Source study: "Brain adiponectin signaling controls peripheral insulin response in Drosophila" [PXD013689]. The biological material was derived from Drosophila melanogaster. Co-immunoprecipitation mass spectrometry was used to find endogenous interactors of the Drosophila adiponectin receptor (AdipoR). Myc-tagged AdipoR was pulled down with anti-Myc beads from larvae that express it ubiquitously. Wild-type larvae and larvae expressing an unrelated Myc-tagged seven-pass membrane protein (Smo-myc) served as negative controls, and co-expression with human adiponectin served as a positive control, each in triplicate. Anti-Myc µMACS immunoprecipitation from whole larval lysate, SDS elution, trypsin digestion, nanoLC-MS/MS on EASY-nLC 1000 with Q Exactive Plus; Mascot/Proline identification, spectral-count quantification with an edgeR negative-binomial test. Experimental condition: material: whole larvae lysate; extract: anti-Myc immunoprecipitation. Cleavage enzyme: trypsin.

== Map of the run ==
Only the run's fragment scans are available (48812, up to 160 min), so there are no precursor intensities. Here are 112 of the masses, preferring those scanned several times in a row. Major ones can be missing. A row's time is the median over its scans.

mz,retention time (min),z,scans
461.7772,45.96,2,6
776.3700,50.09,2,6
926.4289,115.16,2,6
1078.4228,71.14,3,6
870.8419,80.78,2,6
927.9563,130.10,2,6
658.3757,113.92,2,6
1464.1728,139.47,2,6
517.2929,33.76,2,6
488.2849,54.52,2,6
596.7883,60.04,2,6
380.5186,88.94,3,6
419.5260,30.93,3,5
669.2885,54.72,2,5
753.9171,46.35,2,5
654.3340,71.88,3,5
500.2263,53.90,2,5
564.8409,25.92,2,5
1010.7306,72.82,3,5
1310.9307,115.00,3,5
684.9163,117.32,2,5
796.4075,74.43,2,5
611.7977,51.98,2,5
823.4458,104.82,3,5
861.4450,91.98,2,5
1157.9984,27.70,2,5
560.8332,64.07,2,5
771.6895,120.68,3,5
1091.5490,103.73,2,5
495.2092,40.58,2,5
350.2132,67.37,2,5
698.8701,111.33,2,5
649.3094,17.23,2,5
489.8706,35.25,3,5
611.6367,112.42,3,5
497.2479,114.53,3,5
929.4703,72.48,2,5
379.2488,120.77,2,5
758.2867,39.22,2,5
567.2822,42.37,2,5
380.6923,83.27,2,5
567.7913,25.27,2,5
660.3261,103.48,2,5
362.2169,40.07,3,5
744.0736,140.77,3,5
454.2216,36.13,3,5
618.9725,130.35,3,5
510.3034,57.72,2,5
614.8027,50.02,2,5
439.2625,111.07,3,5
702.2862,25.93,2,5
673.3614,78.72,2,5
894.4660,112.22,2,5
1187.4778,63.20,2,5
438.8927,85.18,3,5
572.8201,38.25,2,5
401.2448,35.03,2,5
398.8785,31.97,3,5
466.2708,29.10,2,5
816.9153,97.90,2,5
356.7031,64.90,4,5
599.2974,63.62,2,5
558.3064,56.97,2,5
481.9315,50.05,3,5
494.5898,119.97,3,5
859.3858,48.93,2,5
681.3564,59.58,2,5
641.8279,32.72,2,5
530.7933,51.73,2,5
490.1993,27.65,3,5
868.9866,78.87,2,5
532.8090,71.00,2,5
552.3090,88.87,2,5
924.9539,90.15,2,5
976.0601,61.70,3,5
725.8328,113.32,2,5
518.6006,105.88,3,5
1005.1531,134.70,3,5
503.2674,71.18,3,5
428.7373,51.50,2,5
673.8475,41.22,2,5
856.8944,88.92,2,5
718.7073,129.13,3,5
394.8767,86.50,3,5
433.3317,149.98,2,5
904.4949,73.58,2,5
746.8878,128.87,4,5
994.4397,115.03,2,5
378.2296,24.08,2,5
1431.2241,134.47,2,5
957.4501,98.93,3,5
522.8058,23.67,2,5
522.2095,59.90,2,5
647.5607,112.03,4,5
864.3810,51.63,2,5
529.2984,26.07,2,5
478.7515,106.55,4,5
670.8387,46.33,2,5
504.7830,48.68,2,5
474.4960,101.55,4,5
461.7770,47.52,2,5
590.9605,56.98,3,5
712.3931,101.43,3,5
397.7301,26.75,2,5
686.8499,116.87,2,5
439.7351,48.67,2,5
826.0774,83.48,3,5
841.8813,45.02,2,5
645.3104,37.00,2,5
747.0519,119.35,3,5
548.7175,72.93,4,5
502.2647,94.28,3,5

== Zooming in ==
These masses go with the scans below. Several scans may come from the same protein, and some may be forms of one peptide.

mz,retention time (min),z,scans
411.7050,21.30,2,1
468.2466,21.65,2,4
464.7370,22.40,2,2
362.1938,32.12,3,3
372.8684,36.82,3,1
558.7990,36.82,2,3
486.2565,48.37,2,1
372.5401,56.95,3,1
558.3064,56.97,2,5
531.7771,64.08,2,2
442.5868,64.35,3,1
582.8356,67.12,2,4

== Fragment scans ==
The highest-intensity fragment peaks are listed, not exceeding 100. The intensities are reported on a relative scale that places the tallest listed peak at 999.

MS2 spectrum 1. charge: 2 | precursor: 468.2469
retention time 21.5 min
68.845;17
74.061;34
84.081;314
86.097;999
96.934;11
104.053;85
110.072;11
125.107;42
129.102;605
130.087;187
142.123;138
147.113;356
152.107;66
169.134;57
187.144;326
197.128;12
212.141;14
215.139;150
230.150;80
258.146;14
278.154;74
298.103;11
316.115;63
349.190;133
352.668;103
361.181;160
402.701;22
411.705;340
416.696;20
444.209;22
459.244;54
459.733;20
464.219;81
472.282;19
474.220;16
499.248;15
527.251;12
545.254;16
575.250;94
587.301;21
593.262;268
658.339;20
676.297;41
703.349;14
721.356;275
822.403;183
Top hit: LTKEDAMK (prob. 0.99)
Peak labels:
- imm(T), 74.061
- imm(K-NH3), 84.081
- imm(L/I), 86.097
- imm(M), 104.053
- y1-H2O, 129.102
- y1-NH3, 130.087
- y1, 147.113
- a2, 187.144
- b2-H2O, 197.128
- internal TK-H2O, 212.141
- b2, 215.139
- internal TK, 230.150
- internal KE, 258.146
- y2, 278.154
- internal EDA-H2O, 298.103
- internal EDA, 316.115
- y3, 349.190
- y6-NH3++, 352.668
- y6++, 361.181
- y7-H2O++, 402.701
- y7++, 411.705
- internal KEDA, 444.209
- precursor-H2O++, 459.244
- precursor-NH3++, 459.733
- y4, 464.219
- b4, 472.282
- internal TKED, 474.220
- y5-H2O, 575.250
- b5, 587.301
- y5, 593.262
- b6, 658.339
- y6-H2O, 703.349
- y6, 721.356
- y7, 822.403

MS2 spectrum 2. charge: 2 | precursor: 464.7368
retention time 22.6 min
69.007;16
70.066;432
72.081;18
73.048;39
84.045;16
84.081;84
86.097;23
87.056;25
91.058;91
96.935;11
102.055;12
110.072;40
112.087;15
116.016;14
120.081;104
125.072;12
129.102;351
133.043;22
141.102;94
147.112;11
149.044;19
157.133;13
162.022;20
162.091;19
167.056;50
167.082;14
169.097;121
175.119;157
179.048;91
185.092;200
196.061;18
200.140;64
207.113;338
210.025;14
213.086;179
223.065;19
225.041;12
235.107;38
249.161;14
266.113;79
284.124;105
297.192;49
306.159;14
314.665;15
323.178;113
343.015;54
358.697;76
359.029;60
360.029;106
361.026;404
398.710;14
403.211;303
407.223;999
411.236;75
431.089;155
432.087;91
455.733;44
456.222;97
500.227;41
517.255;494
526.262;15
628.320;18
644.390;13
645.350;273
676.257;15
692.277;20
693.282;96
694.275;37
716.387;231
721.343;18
Top hit: DPAKNPMR (prob. 0.99)
Peak labels:
- imm(P), 70.066
- imm(K-NH3), 84.081
- imm(N), 87.056
- imm(R-NH3), 112.087
- internal PA-CO, 141.102
- internal PA, 169.097
- y1, 175.119
- a2, 185.092
- internal AK, 200.140
- b2, 213.086
- b3-H2O, 266.113
- b3, 284.124
- internal PAK, 297.192
- y2, 306.159
- y5-NH3++, 314.665
- y5++, 323.178
- y6++, 358.697
- y7-NH3++, 398.710
- y3, 403.211
- y7++, 407.223
- internal PAKN, 411.236
- precursor-H2O++, 455.733
- precursor-NH3++, 456.222
- y4-NH3, 500.227
- y4, 517.255
- b5, 526.262
- y5-NH3, 628.320
- y5, 645.350
- y6, 716.387

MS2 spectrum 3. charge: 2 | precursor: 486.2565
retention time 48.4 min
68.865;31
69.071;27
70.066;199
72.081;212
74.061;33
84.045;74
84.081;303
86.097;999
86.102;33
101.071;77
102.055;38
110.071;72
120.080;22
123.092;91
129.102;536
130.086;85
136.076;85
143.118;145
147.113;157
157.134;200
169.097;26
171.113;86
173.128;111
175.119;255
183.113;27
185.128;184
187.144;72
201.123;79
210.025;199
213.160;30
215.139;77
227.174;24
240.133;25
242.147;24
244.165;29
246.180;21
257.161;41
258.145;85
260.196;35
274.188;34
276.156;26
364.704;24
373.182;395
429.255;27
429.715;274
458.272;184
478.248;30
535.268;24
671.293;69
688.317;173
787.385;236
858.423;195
Top hit: IAVH[+15.9949]C[+57.0215]TVR (prob. 0.90)
Peak labels:
- imm(V), 72.081
- imm(T), 74.061
- imm(L/I), 86.097
- imm(H), 110.071
- internal AV-CO, 143.118
- a2, 157.134
- internal AV, 171.113
- internal TV-CO, 173.128
- y1, 175.119
- internal TV-H2O, 183.113
- b2, 185.128
- internal TV, 201.123
- y2-NH3, 257.161
- y2, 274.188
- y7++, 429.715
- y4, 535.268
- y5-NH3, 671.293
- y5, 688.317
- y6, 787.385
- y7, 858.423

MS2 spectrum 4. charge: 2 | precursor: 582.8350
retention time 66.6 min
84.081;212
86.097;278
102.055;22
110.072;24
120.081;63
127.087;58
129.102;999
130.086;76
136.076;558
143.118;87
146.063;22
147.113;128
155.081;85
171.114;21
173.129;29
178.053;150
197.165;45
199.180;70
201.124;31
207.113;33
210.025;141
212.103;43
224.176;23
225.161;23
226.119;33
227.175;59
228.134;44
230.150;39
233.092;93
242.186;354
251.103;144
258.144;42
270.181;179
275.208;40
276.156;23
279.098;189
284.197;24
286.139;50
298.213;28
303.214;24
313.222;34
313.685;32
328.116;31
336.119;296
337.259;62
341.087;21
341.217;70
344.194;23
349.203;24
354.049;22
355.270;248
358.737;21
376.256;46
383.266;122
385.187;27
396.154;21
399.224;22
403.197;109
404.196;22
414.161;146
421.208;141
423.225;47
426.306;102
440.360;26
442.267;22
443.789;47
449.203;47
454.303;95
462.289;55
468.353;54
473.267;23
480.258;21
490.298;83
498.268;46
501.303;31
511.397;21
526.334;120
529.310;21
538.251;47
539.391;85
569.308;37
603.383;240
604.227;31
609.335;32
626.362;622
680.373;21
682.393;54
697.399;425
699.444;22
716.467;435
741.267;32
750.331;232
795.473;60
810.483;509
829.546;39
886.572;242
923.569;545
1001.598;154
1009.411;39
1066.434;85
Top hit: YDGIILNTKK (prob. 0.99)
Peak labels:
- imm(K-NH3), 84.081
- imm(L/I), 86.097
- y1-H2O, 129.102
- y1-NH3, 130.086
- imm(Y), 136.076
- y1, 147.113
- a2, 251.103
- y2, 275.208
- b2, 279.098
- internal GII, 284.197
- internal DGI, 286.139
- b3, 336.119
- internal ILN, 341.217
- internal NTK, 344.194
- y6++, 358.737
- y3, 376.256
- internal DGII, 399.224
- a4, 421.208
- internal ILNT, 442.267
- y8++, 443.789
- b4, 449.203
- internal IILN, 454.303
- y4-NH3, 473.267
- y4, 490.298
- y9++, 501.303
- y5, 603.383
- y6-NH3, 699.444
- y6, 716.467
- y7, 829.546
- y8, 886.572
- y9, 1001.598
Likely co-fragmented peptide: IKIIAPPERK, charge 2, m/z 582.88; its peaks: b2 242.186, y2 303.214, b3 355.270, b4 468.353, y4 529.310, b5 539.391, y5 626.362, y6 697.399, y7 810.483, y8 923.569

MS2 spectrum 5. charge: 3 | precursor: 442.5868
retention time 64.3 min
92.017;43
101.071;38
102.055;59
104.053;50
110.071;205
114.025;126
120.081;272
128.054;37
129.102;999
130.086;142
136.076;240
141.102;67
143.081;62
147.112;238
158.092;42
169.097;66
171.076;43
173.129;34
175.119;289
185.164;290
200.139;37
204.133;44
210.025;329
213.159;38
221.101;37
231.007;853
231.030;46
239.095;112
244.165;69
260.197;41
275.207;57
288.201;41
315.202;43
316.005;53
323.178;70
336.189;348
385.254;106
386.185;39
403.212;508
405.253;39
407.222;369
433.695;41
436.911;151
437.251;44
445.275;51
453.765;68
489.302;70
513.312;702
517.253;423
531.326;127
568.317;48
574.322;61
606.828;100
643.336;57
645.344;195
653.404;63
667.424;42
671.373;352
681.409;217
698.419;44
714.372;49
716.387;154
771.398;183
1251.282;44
Compared with scan 2, this peptide measures about 397.28 Da heavier. Recurring here: scan 2's y1, y3, y4, y5, y5++, y6 and y7++. Shifted by that mass: that scan's b3 to 681.409 (b6 here).
Top hit: IKRDPAKNPMR (prob. 0.99)
Peak labels:
- imm(M), 104.053
- y1-NH3, 158.092
- y1, 175.119
- y5++, 323.178
- y3-NH3, 386.185
- y3, 403.212
- b7++, 405.253
- y7++, 407.222
- precursor-NH3+++, 436.911
- b8-NH3++, 453.765
- b4, 513.312
- y4, 517.253
- y10++, 606.828
- y5, 645.344
- a6, 653.404
- b6, 681.409
- y6, 716.387

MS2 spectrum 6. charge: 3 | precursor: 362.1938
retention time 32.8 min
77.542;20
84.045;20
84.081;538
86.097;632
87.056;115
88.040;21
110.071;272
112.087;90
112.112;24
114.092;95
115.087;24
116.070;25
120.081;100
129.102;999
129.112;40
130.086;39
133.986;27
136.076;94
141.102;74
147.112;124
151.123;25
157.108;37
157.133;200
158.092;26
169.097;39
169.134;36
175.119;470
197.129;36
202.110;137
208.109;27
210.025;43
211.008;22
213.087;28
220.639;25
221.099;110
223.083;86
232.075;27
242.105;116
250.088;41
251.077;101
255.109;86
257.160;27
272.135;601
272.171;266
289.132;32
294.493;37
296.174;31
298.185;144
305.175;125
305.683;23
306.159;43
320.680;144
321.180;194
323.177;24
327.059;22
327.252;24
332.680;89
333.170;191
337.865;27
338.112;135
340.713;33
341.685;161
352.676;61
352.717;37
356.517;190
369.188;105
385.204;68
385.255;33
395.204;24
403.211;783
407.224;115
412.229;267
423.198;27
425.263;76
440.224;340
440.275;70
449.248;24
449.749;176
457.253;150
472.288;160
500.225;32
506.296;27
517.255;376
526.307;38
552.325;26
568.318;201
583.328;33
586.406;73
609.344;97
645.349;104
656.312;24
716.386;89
Relative to scan 2, the neutral mass is about 156.10 Da heavier. Shared peaks include scan 2's y1, y2, y3, y4, y5, y5++, y6 and y7++. Shifted by that mass: scan 2's b2 to 369.188 (b3 here), b3 to 440.224 (b4 here).
Top hit: RDPAKNPMR (prob. 0.99)
Peak labels:
- imm(K-NH3), 84.081
- imm(N), 87.056
- imm(D), 88.040
- imm(R-NH3), 112.087
- a1, 129.112
- y1-H2O, 157.108
- y1-NH3, 158.092
- y1, 175.119
- y3++, 202.110
- b2-NH3, 255.109
- b2, 272.135
- y2-NH3, 289.132
- y2, 306.159
- y5++, 323.177
- b6-H2O++, 332.680
- b6-NH3++, 333.170
- b6++, 341.685
- precursor-NH3+++, 356.517
- b3, 369.188
- y3-H2O, 385.204
- y3, 403.211
- y7++, 407.224
- a4, 412.229
- b4-NH3, 423.198
- b4, 440.224
- y4-NH3, 500.225
- y4, 517.255
- b5, 568.318
- y5, 645.349
- y6, 716.386

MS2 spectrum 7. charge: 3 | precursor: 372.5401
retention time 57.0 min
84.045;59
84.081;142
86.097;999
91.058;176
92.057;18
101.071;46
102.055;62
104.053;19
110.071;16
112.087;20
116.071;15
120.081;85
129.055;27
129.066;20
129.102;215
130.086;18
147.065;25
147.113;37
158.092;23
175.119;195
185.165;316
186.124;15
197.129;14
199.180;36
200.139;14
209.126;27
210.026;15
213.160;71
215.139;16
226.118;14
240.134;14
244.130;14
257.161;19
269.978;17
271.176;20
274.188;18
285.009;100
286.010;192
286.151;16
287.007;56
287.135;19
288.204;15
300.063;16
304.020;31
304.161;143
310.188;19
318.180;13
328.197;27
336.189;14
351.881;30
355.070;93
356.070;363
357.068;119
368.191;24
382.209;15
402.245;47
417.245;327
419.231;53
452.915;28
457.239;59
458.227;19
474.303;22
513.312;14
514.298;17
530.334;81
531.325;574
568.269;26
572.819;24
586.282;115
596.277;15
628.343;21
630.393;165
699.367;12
Top hit: GAKAEEILER (prob. 0.99)
Peak labels:
- imm(E-H2O), 84.045
- imm(K-NH3), 84.081
- imm(L/I), 86.097
- a2, 101.071
- imm(E), 102.055
- imm(R-NH3), 112.087
- b3-H2O++, 120.081
- b2, 129.066
- y1-NH3, 158.092
- y1, 175.119
- y3++, 209.126
- b3-NH3, 240.134
- b3, 257.161
- internal AKA, 271.176
- y2-H2O, 286.151
- y2-NH3, 287.135
- y2, 304.161
- b4-H2O, 310.188
- b4, 328.197
- y3, 417.245
- b5, 457.239
- internal KAEE, 458.227
- y4, 530.334
- b6-H2O, 568.269
- b6, 586.282
- b7, 699.367

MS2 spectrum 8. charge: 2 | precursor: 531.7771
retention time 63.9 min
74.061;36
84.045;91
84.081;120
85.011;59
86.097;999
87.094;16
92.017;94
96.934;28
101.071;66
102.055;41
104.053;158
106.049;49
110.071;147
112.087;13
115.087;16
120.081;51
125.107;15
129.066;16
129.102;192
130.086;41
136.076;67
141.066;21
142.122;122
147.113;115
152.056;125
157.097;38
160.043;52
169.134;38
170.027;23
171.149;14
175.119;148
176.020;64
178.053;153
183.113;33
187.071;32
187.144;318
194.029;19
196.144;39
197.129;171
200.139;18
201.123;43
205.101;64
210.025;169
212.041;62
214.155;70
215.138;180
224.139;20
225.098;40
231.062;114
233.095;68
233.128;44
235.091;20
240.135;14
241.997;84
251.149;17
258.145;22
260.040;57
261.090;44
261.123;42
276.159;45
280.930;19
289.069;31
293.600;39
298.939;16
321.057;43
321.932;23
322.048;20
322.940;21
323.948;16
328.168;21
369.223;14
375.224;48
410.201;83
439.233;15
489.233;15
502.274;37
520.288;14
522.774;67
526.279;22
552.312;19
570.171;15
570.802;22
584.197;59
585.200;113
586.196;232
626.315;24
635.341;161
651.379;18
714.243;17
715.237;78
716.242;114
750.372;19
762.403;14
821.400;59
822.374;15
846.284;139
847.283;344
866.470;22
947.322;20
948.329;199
Top hit: QLADPYVEK (prob. 0.99)
Peak labels:
- imm(E-H2O), 84.045
- imm(K-NH3), 84.081
- imm(L/I), 86.097
- a1, 101.071
- imm(E), 102.055
- y1-H2O, 129.102
- y1-NH3, 130.086
- imm(Y), 136.076
- y1, 147.113
- a2, 214.155
- b2-H2O, 224.139
- y2-H2O, 258.145
- y2, 276.159
- y3, 375.224
- b4-H2O, 410.201
- internal PYVE, 489.233
- precursor-H2O++, 522.774
- y5, 635.341
- y6, 750.372
- y7, 821.400

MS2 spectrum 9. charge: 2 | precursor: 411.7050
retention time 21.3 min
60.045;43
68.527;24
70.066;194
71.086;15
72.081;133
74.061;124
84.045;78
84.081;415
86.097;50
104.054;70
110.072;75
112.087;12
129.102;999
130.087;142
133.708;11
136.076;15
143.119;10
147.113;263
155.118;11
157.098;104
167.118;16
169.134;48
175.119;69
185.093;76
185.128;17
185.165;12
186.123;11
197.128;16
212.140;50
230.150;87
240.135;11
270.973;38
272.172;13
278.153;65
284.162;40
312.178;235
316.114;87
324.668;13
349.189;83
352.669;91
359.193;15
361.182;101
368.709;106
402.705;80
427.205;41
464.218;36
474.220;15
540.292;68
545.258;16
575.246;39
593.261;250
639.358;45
Relative to scan 1, this peptide measures about 113.08 Da lighter. Recurring here: that scan's y1, y2, y3, y4, y5 and y6++. Moved by the same mass: that scan's b4 to 359.193 (b3 here), b5 to 474.220 (b4 here), b6 to 545.258 (b5 here).
Top hit: TKEDAMK (prob. 0.99)
Peak labels:
- a1, 74.061
- imm(E-H2O), 84.045
- imm(K-NH3), 84.081
- imm(M), 104.054
- y1-H2O, 129.102
- y1-NH3, 130.087
- y1, 147.113
- b2-H2O, 212.140
- b2, 230.150
- y2, 278.153
- internal EDA, 316.114
- y3, 349.189
- y6-NH3++, 352.669
- b3, 359.193
- y6++, 361.182
- precursor-H2O++, 402.705
- y4, 464.218
- b4, 474.220
- b5, 545.258
- y5-H2O, 575.246
- y5, 593.261

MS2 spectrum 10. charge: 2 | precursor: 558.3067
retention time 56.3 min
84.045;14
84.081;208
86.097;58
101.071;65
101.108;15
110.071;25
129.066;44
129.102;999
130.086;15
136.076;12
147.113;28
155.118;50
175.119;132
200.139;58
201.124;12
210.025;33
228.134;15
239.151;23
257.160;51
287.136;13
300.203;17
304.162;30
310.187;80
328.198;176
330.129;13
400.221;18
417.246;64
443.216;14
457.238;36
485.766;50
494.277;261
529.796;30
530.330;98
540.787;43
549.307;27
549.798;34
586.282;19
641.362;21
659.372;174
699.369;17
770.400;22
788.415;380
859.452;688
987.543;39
The same neutral mass as scan 7, at another charge. Shared peaks include that scan's b4, b5, b6, b7, y1, y2, y3 and y4.
Top hit: GAKAEEILER (prob. 0.99)
Peak labels:
- imm(E-H2O), 84.045
- imm(K-NH3), 84.081
- imm(L/I), 86.097
- a2, 101.071
- imm(K), 101.108
- b2, 129.066
- y1, 175.119
- internal AK, 200.139
- b3-H2O, 239.151
- b3, 257.160
- y2-NH3, 287.136
- a4, 300.203
- y2, 304.162
- b4-H2O, 310.187
- b4, 328.198
- internal AEE, 330.129
- y3-NH3, 400.221
- y3, 417.246
- internal AEEI, 443.216
- b5, 457.238
- y8-NH3++, 485.766
- y8++, 494.277
- y9++, 529.796
- y4, 530.330
- precursor-NH3++, 549.798
- b6, 586.282
- y5-H2O, 641.362
- y5, 659.372
- b7, 699.369
- y6-H2O, 770.400
- y6, 788.415
- y7, 859.452
- y8, 987.543

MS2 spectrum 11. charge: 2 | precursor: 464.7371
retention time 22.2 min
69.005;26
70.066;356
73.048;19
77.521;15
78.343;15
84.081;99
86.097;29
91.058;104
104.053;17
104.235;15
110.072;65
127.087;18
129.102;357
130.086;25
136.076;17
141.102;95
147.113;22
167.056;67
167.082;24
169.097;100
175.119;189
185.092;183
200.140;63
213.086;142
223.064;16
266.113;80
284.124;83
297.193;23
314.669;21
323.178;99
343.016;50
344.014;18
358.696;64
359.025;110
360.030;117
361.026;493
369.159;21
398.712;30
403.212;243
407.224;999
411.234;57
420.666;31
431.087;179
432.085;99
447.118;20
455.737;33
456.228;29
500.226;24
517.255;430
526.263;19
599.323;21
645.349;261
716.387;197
Same precursor as scan 2 and at about the same time. The peaks in common include that scan's y1, y3, y4, y5, y5++, y6, y6++ and y7++.
Top hit: DPAKNPMR (prob. 0.99)
Peak labels:
- imm(P), 70.066
- imm(K-NH3), 84.081
- imm(M), 104.053
- internal PA-CO, 141.102
- internal PA, 169.097
- y1, 175.119
- a2, 185.092
- internal AK, 200.140
- b2, 213.086
- b3-H2O, 266.113
- b3, 284.124
- internal PAK, 297.193
- y5++, 323.178
- y6++, 358.696
- y7-NH3++, 398.712
- y3, 403.212
- y7++, 407.224
- internal PAKN, 411.234
- precursor-NH3++, 456.228
- y4-NH3, 500.226
- y4, 517.255
- b5, 526.263
- y5, 645.349
- y6, 716.387

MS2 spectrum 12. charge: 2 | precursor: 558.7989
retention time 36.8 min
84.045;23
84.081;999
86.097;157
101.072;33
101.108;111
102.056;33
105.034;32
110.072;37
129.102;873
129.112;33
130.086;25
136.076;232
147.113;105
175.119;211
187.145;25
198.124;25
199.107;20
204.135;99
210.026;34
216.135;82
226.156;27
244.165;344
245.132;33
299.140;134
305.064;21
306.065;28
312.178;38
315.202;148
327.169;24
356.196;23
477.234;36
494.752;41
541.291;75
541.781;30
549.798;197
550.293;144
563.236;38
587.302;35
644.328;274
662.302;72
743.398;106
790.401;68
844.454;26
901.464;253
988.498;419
Top hit: KSGTVGFQHR (prob. 0.99)
Peak labels:
- imm(Q-NH3), 84.045
- imm(K-NH3), 84.081
- imm(Q), 101.072
- a1, 101.108
- imm(H), 110.072
- y1, 175.119
- b2-H2O, 198.124
- b2-NH3, 199.107
- b2, 216.135
- y2, 312.178
- b4-H2O, 356.196
- y9++, 494.752
- precursor-H2O++, 549.798
- y4, 587.302
- y5, 644.328
- y6, 743.398
- y8, 901.464
- y9, 988.498

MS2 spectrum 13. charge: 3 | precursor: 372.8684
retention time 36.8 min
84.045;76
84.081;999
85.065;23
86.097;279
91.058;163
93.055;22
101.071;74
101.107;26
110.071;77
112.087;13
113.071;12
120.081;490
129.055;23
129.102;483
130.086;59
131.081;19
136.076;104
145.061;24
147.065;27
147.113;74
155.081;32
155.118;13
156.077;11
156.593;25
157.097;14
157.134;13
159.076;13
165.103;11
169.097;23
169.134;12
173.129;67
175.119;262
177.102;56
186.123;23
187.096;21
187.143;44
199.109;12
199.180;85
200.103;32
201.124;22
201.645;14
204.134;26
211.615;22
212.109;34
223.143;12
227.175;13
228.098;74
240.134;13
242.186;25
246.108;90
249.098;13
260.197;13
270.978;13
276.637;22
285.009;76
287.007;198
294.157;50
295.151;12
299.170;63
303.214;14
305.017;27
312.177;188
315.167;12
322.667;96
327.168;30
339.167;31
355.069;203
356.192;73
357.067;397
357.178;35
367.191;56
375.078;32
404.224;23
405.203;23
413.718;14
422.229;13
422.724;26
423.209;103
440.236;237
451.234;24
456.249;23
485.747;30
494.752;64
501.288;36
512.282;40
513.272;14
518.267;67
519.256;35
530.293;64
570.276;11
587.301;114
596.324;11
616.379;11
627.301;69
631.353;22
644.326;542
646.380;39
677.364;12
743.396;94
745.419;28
Same neutral mass as scan 12, at another charge and at about the same time. Shared peaks include that scan's y1, y2, y4, y5, y6 and y9++.
Top hit: KSGTVGFQHR (prob. 0.99)
Peak labels:
- imm(Q-NH3), 84.045
- imm(K-NH3), 84.081
- imm(Q), 101.071
- a1, 101.107
- imm(H), 110.071
- imm(R-NH3), 112.087
- imm(F), 120.081
- y2++, 156.593
- y1, 175.119
- b2-NH3, 199.109
- y3-NH3++, 212.109
- internal SGT-H2O, 228.098
- internal SGT, 246.108
- y4++, 294.157
- y2-NH3, 295.151
- y2, 312.177
- internal GTVG, 315.167
- y5++, 322.667
- b4-H2O, 356.192
- b4-NH3, 357.178
- precursor-NH3+++, 367.191
- y7-H2O++, 413.718
- y3-H2O, 422.229
- y7++, 422.724
- y3-NH3, 423.209
- y3, 440.236
- y8++, 451.234
- b5-NH3, 456.249
- y9-H2O++, 485.747
- y9++, 494.752
- b6-H2O, 512.282
- b6-NH3, 513.272
- b6, 530.293
- y4-NH3, 570.276
- y4, 587.301
- y5-NH3, 627.301
- y5, 644.326
- b7, 677.364
- y6, 743.396

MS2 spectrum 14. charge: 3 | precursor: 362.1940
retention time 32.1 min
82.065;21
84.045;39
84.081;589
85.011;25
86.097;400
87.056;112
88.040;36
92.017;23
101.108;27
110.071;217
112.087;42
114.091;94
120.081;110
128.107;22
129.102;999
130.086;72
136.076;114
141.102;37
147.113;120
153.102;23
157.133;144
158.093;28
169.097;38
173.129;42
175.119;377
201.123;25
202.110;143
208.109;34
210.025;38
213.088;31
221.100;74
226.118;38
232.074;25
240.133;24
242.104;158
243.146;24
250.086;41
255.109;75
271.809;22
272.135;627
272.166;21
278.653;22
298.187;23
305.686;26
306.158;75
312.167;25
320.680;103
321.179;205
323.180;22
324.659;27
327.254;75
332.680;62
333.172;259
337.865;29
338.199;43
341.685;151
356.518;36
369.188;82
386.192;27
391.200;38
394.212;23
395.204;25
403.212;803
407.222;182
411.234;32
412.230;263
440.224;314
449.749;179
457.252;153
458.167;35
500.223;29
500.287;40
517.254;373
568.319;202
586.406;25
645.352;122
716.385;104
The same precursor as scan 6. The peaks in common include that scan's y2, y3, y3++, y4, y5, y5++, y6 and y7++.
Top hit: RDPAKNPMR (prob. 0.99)
Peak labels:
- imm(K-NH3), 84.081
- imm(N), 87.056
- imm(D), 88.040
- imm(K), 101.108
- imm(R-NH3), 112.087
- internal PA-CO, 141.102
- y1-NH3, 158.093
- internal PA, 169.097
- y1, 175.119
- y3++, 202.110
- internal DP, 213.088
- internal KN, 243.146
- b2-NH3, 255.109
- b2, 272.135
- y2, 306.158
- y5++, 323.180
- b6-H2O++, 332.680
- b6-NH3++, 333.172
- b6++, 341.685
- precursor-NH3+++, 356.518
- b3, 369.188
- y3, 403.212
- y7++, 407.222
- internal PAKN, 411.234
- a4, 412.230
- b4, 440.224
- y4-NH3, 500.223
- y4, 517.254
- b5, 568.319
- y5, 645.352
- y6, 716.385

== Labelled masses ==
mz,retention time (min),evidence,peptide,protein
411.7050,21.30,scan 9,TKEDAMK,RpL11
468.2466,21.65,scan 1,LTKEDAMK,RpL11
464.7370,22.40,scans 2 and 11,DPAKNPMR,RpL11
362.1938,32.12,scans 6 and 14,RDPAKNPMR,RpL11
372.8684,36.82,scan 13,KSGTVGFQHR,RpL11
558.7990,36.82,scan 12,KSGTVGFQHR,RpL11
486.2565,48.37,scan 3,IAVH[+15.9949]C[+57.0215]TVR,RpL11
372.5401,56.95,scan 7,GAKAEEILER,RpL11
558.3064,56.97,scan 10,GAKAEEILER,RpL11
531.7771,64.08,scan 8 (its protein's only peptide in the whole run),QLADPYVEK,Mrm2 (rests on one peptide)
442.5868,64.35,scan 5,IKRDPAKNPMR,RpL11
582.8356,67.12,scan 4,YDGIILNTKK,RpL11

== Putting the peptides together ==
- Scans 1, 2, 3, 4, 5, 6, 7, 9, 10, 11, 12, 13 and 14: 9 peptides of Large ribosomal subunit protein uL5 (RpL11, P46222). These scans cover residues 8-18, 73-90, 152-169 and 175-184 of its 184 residues.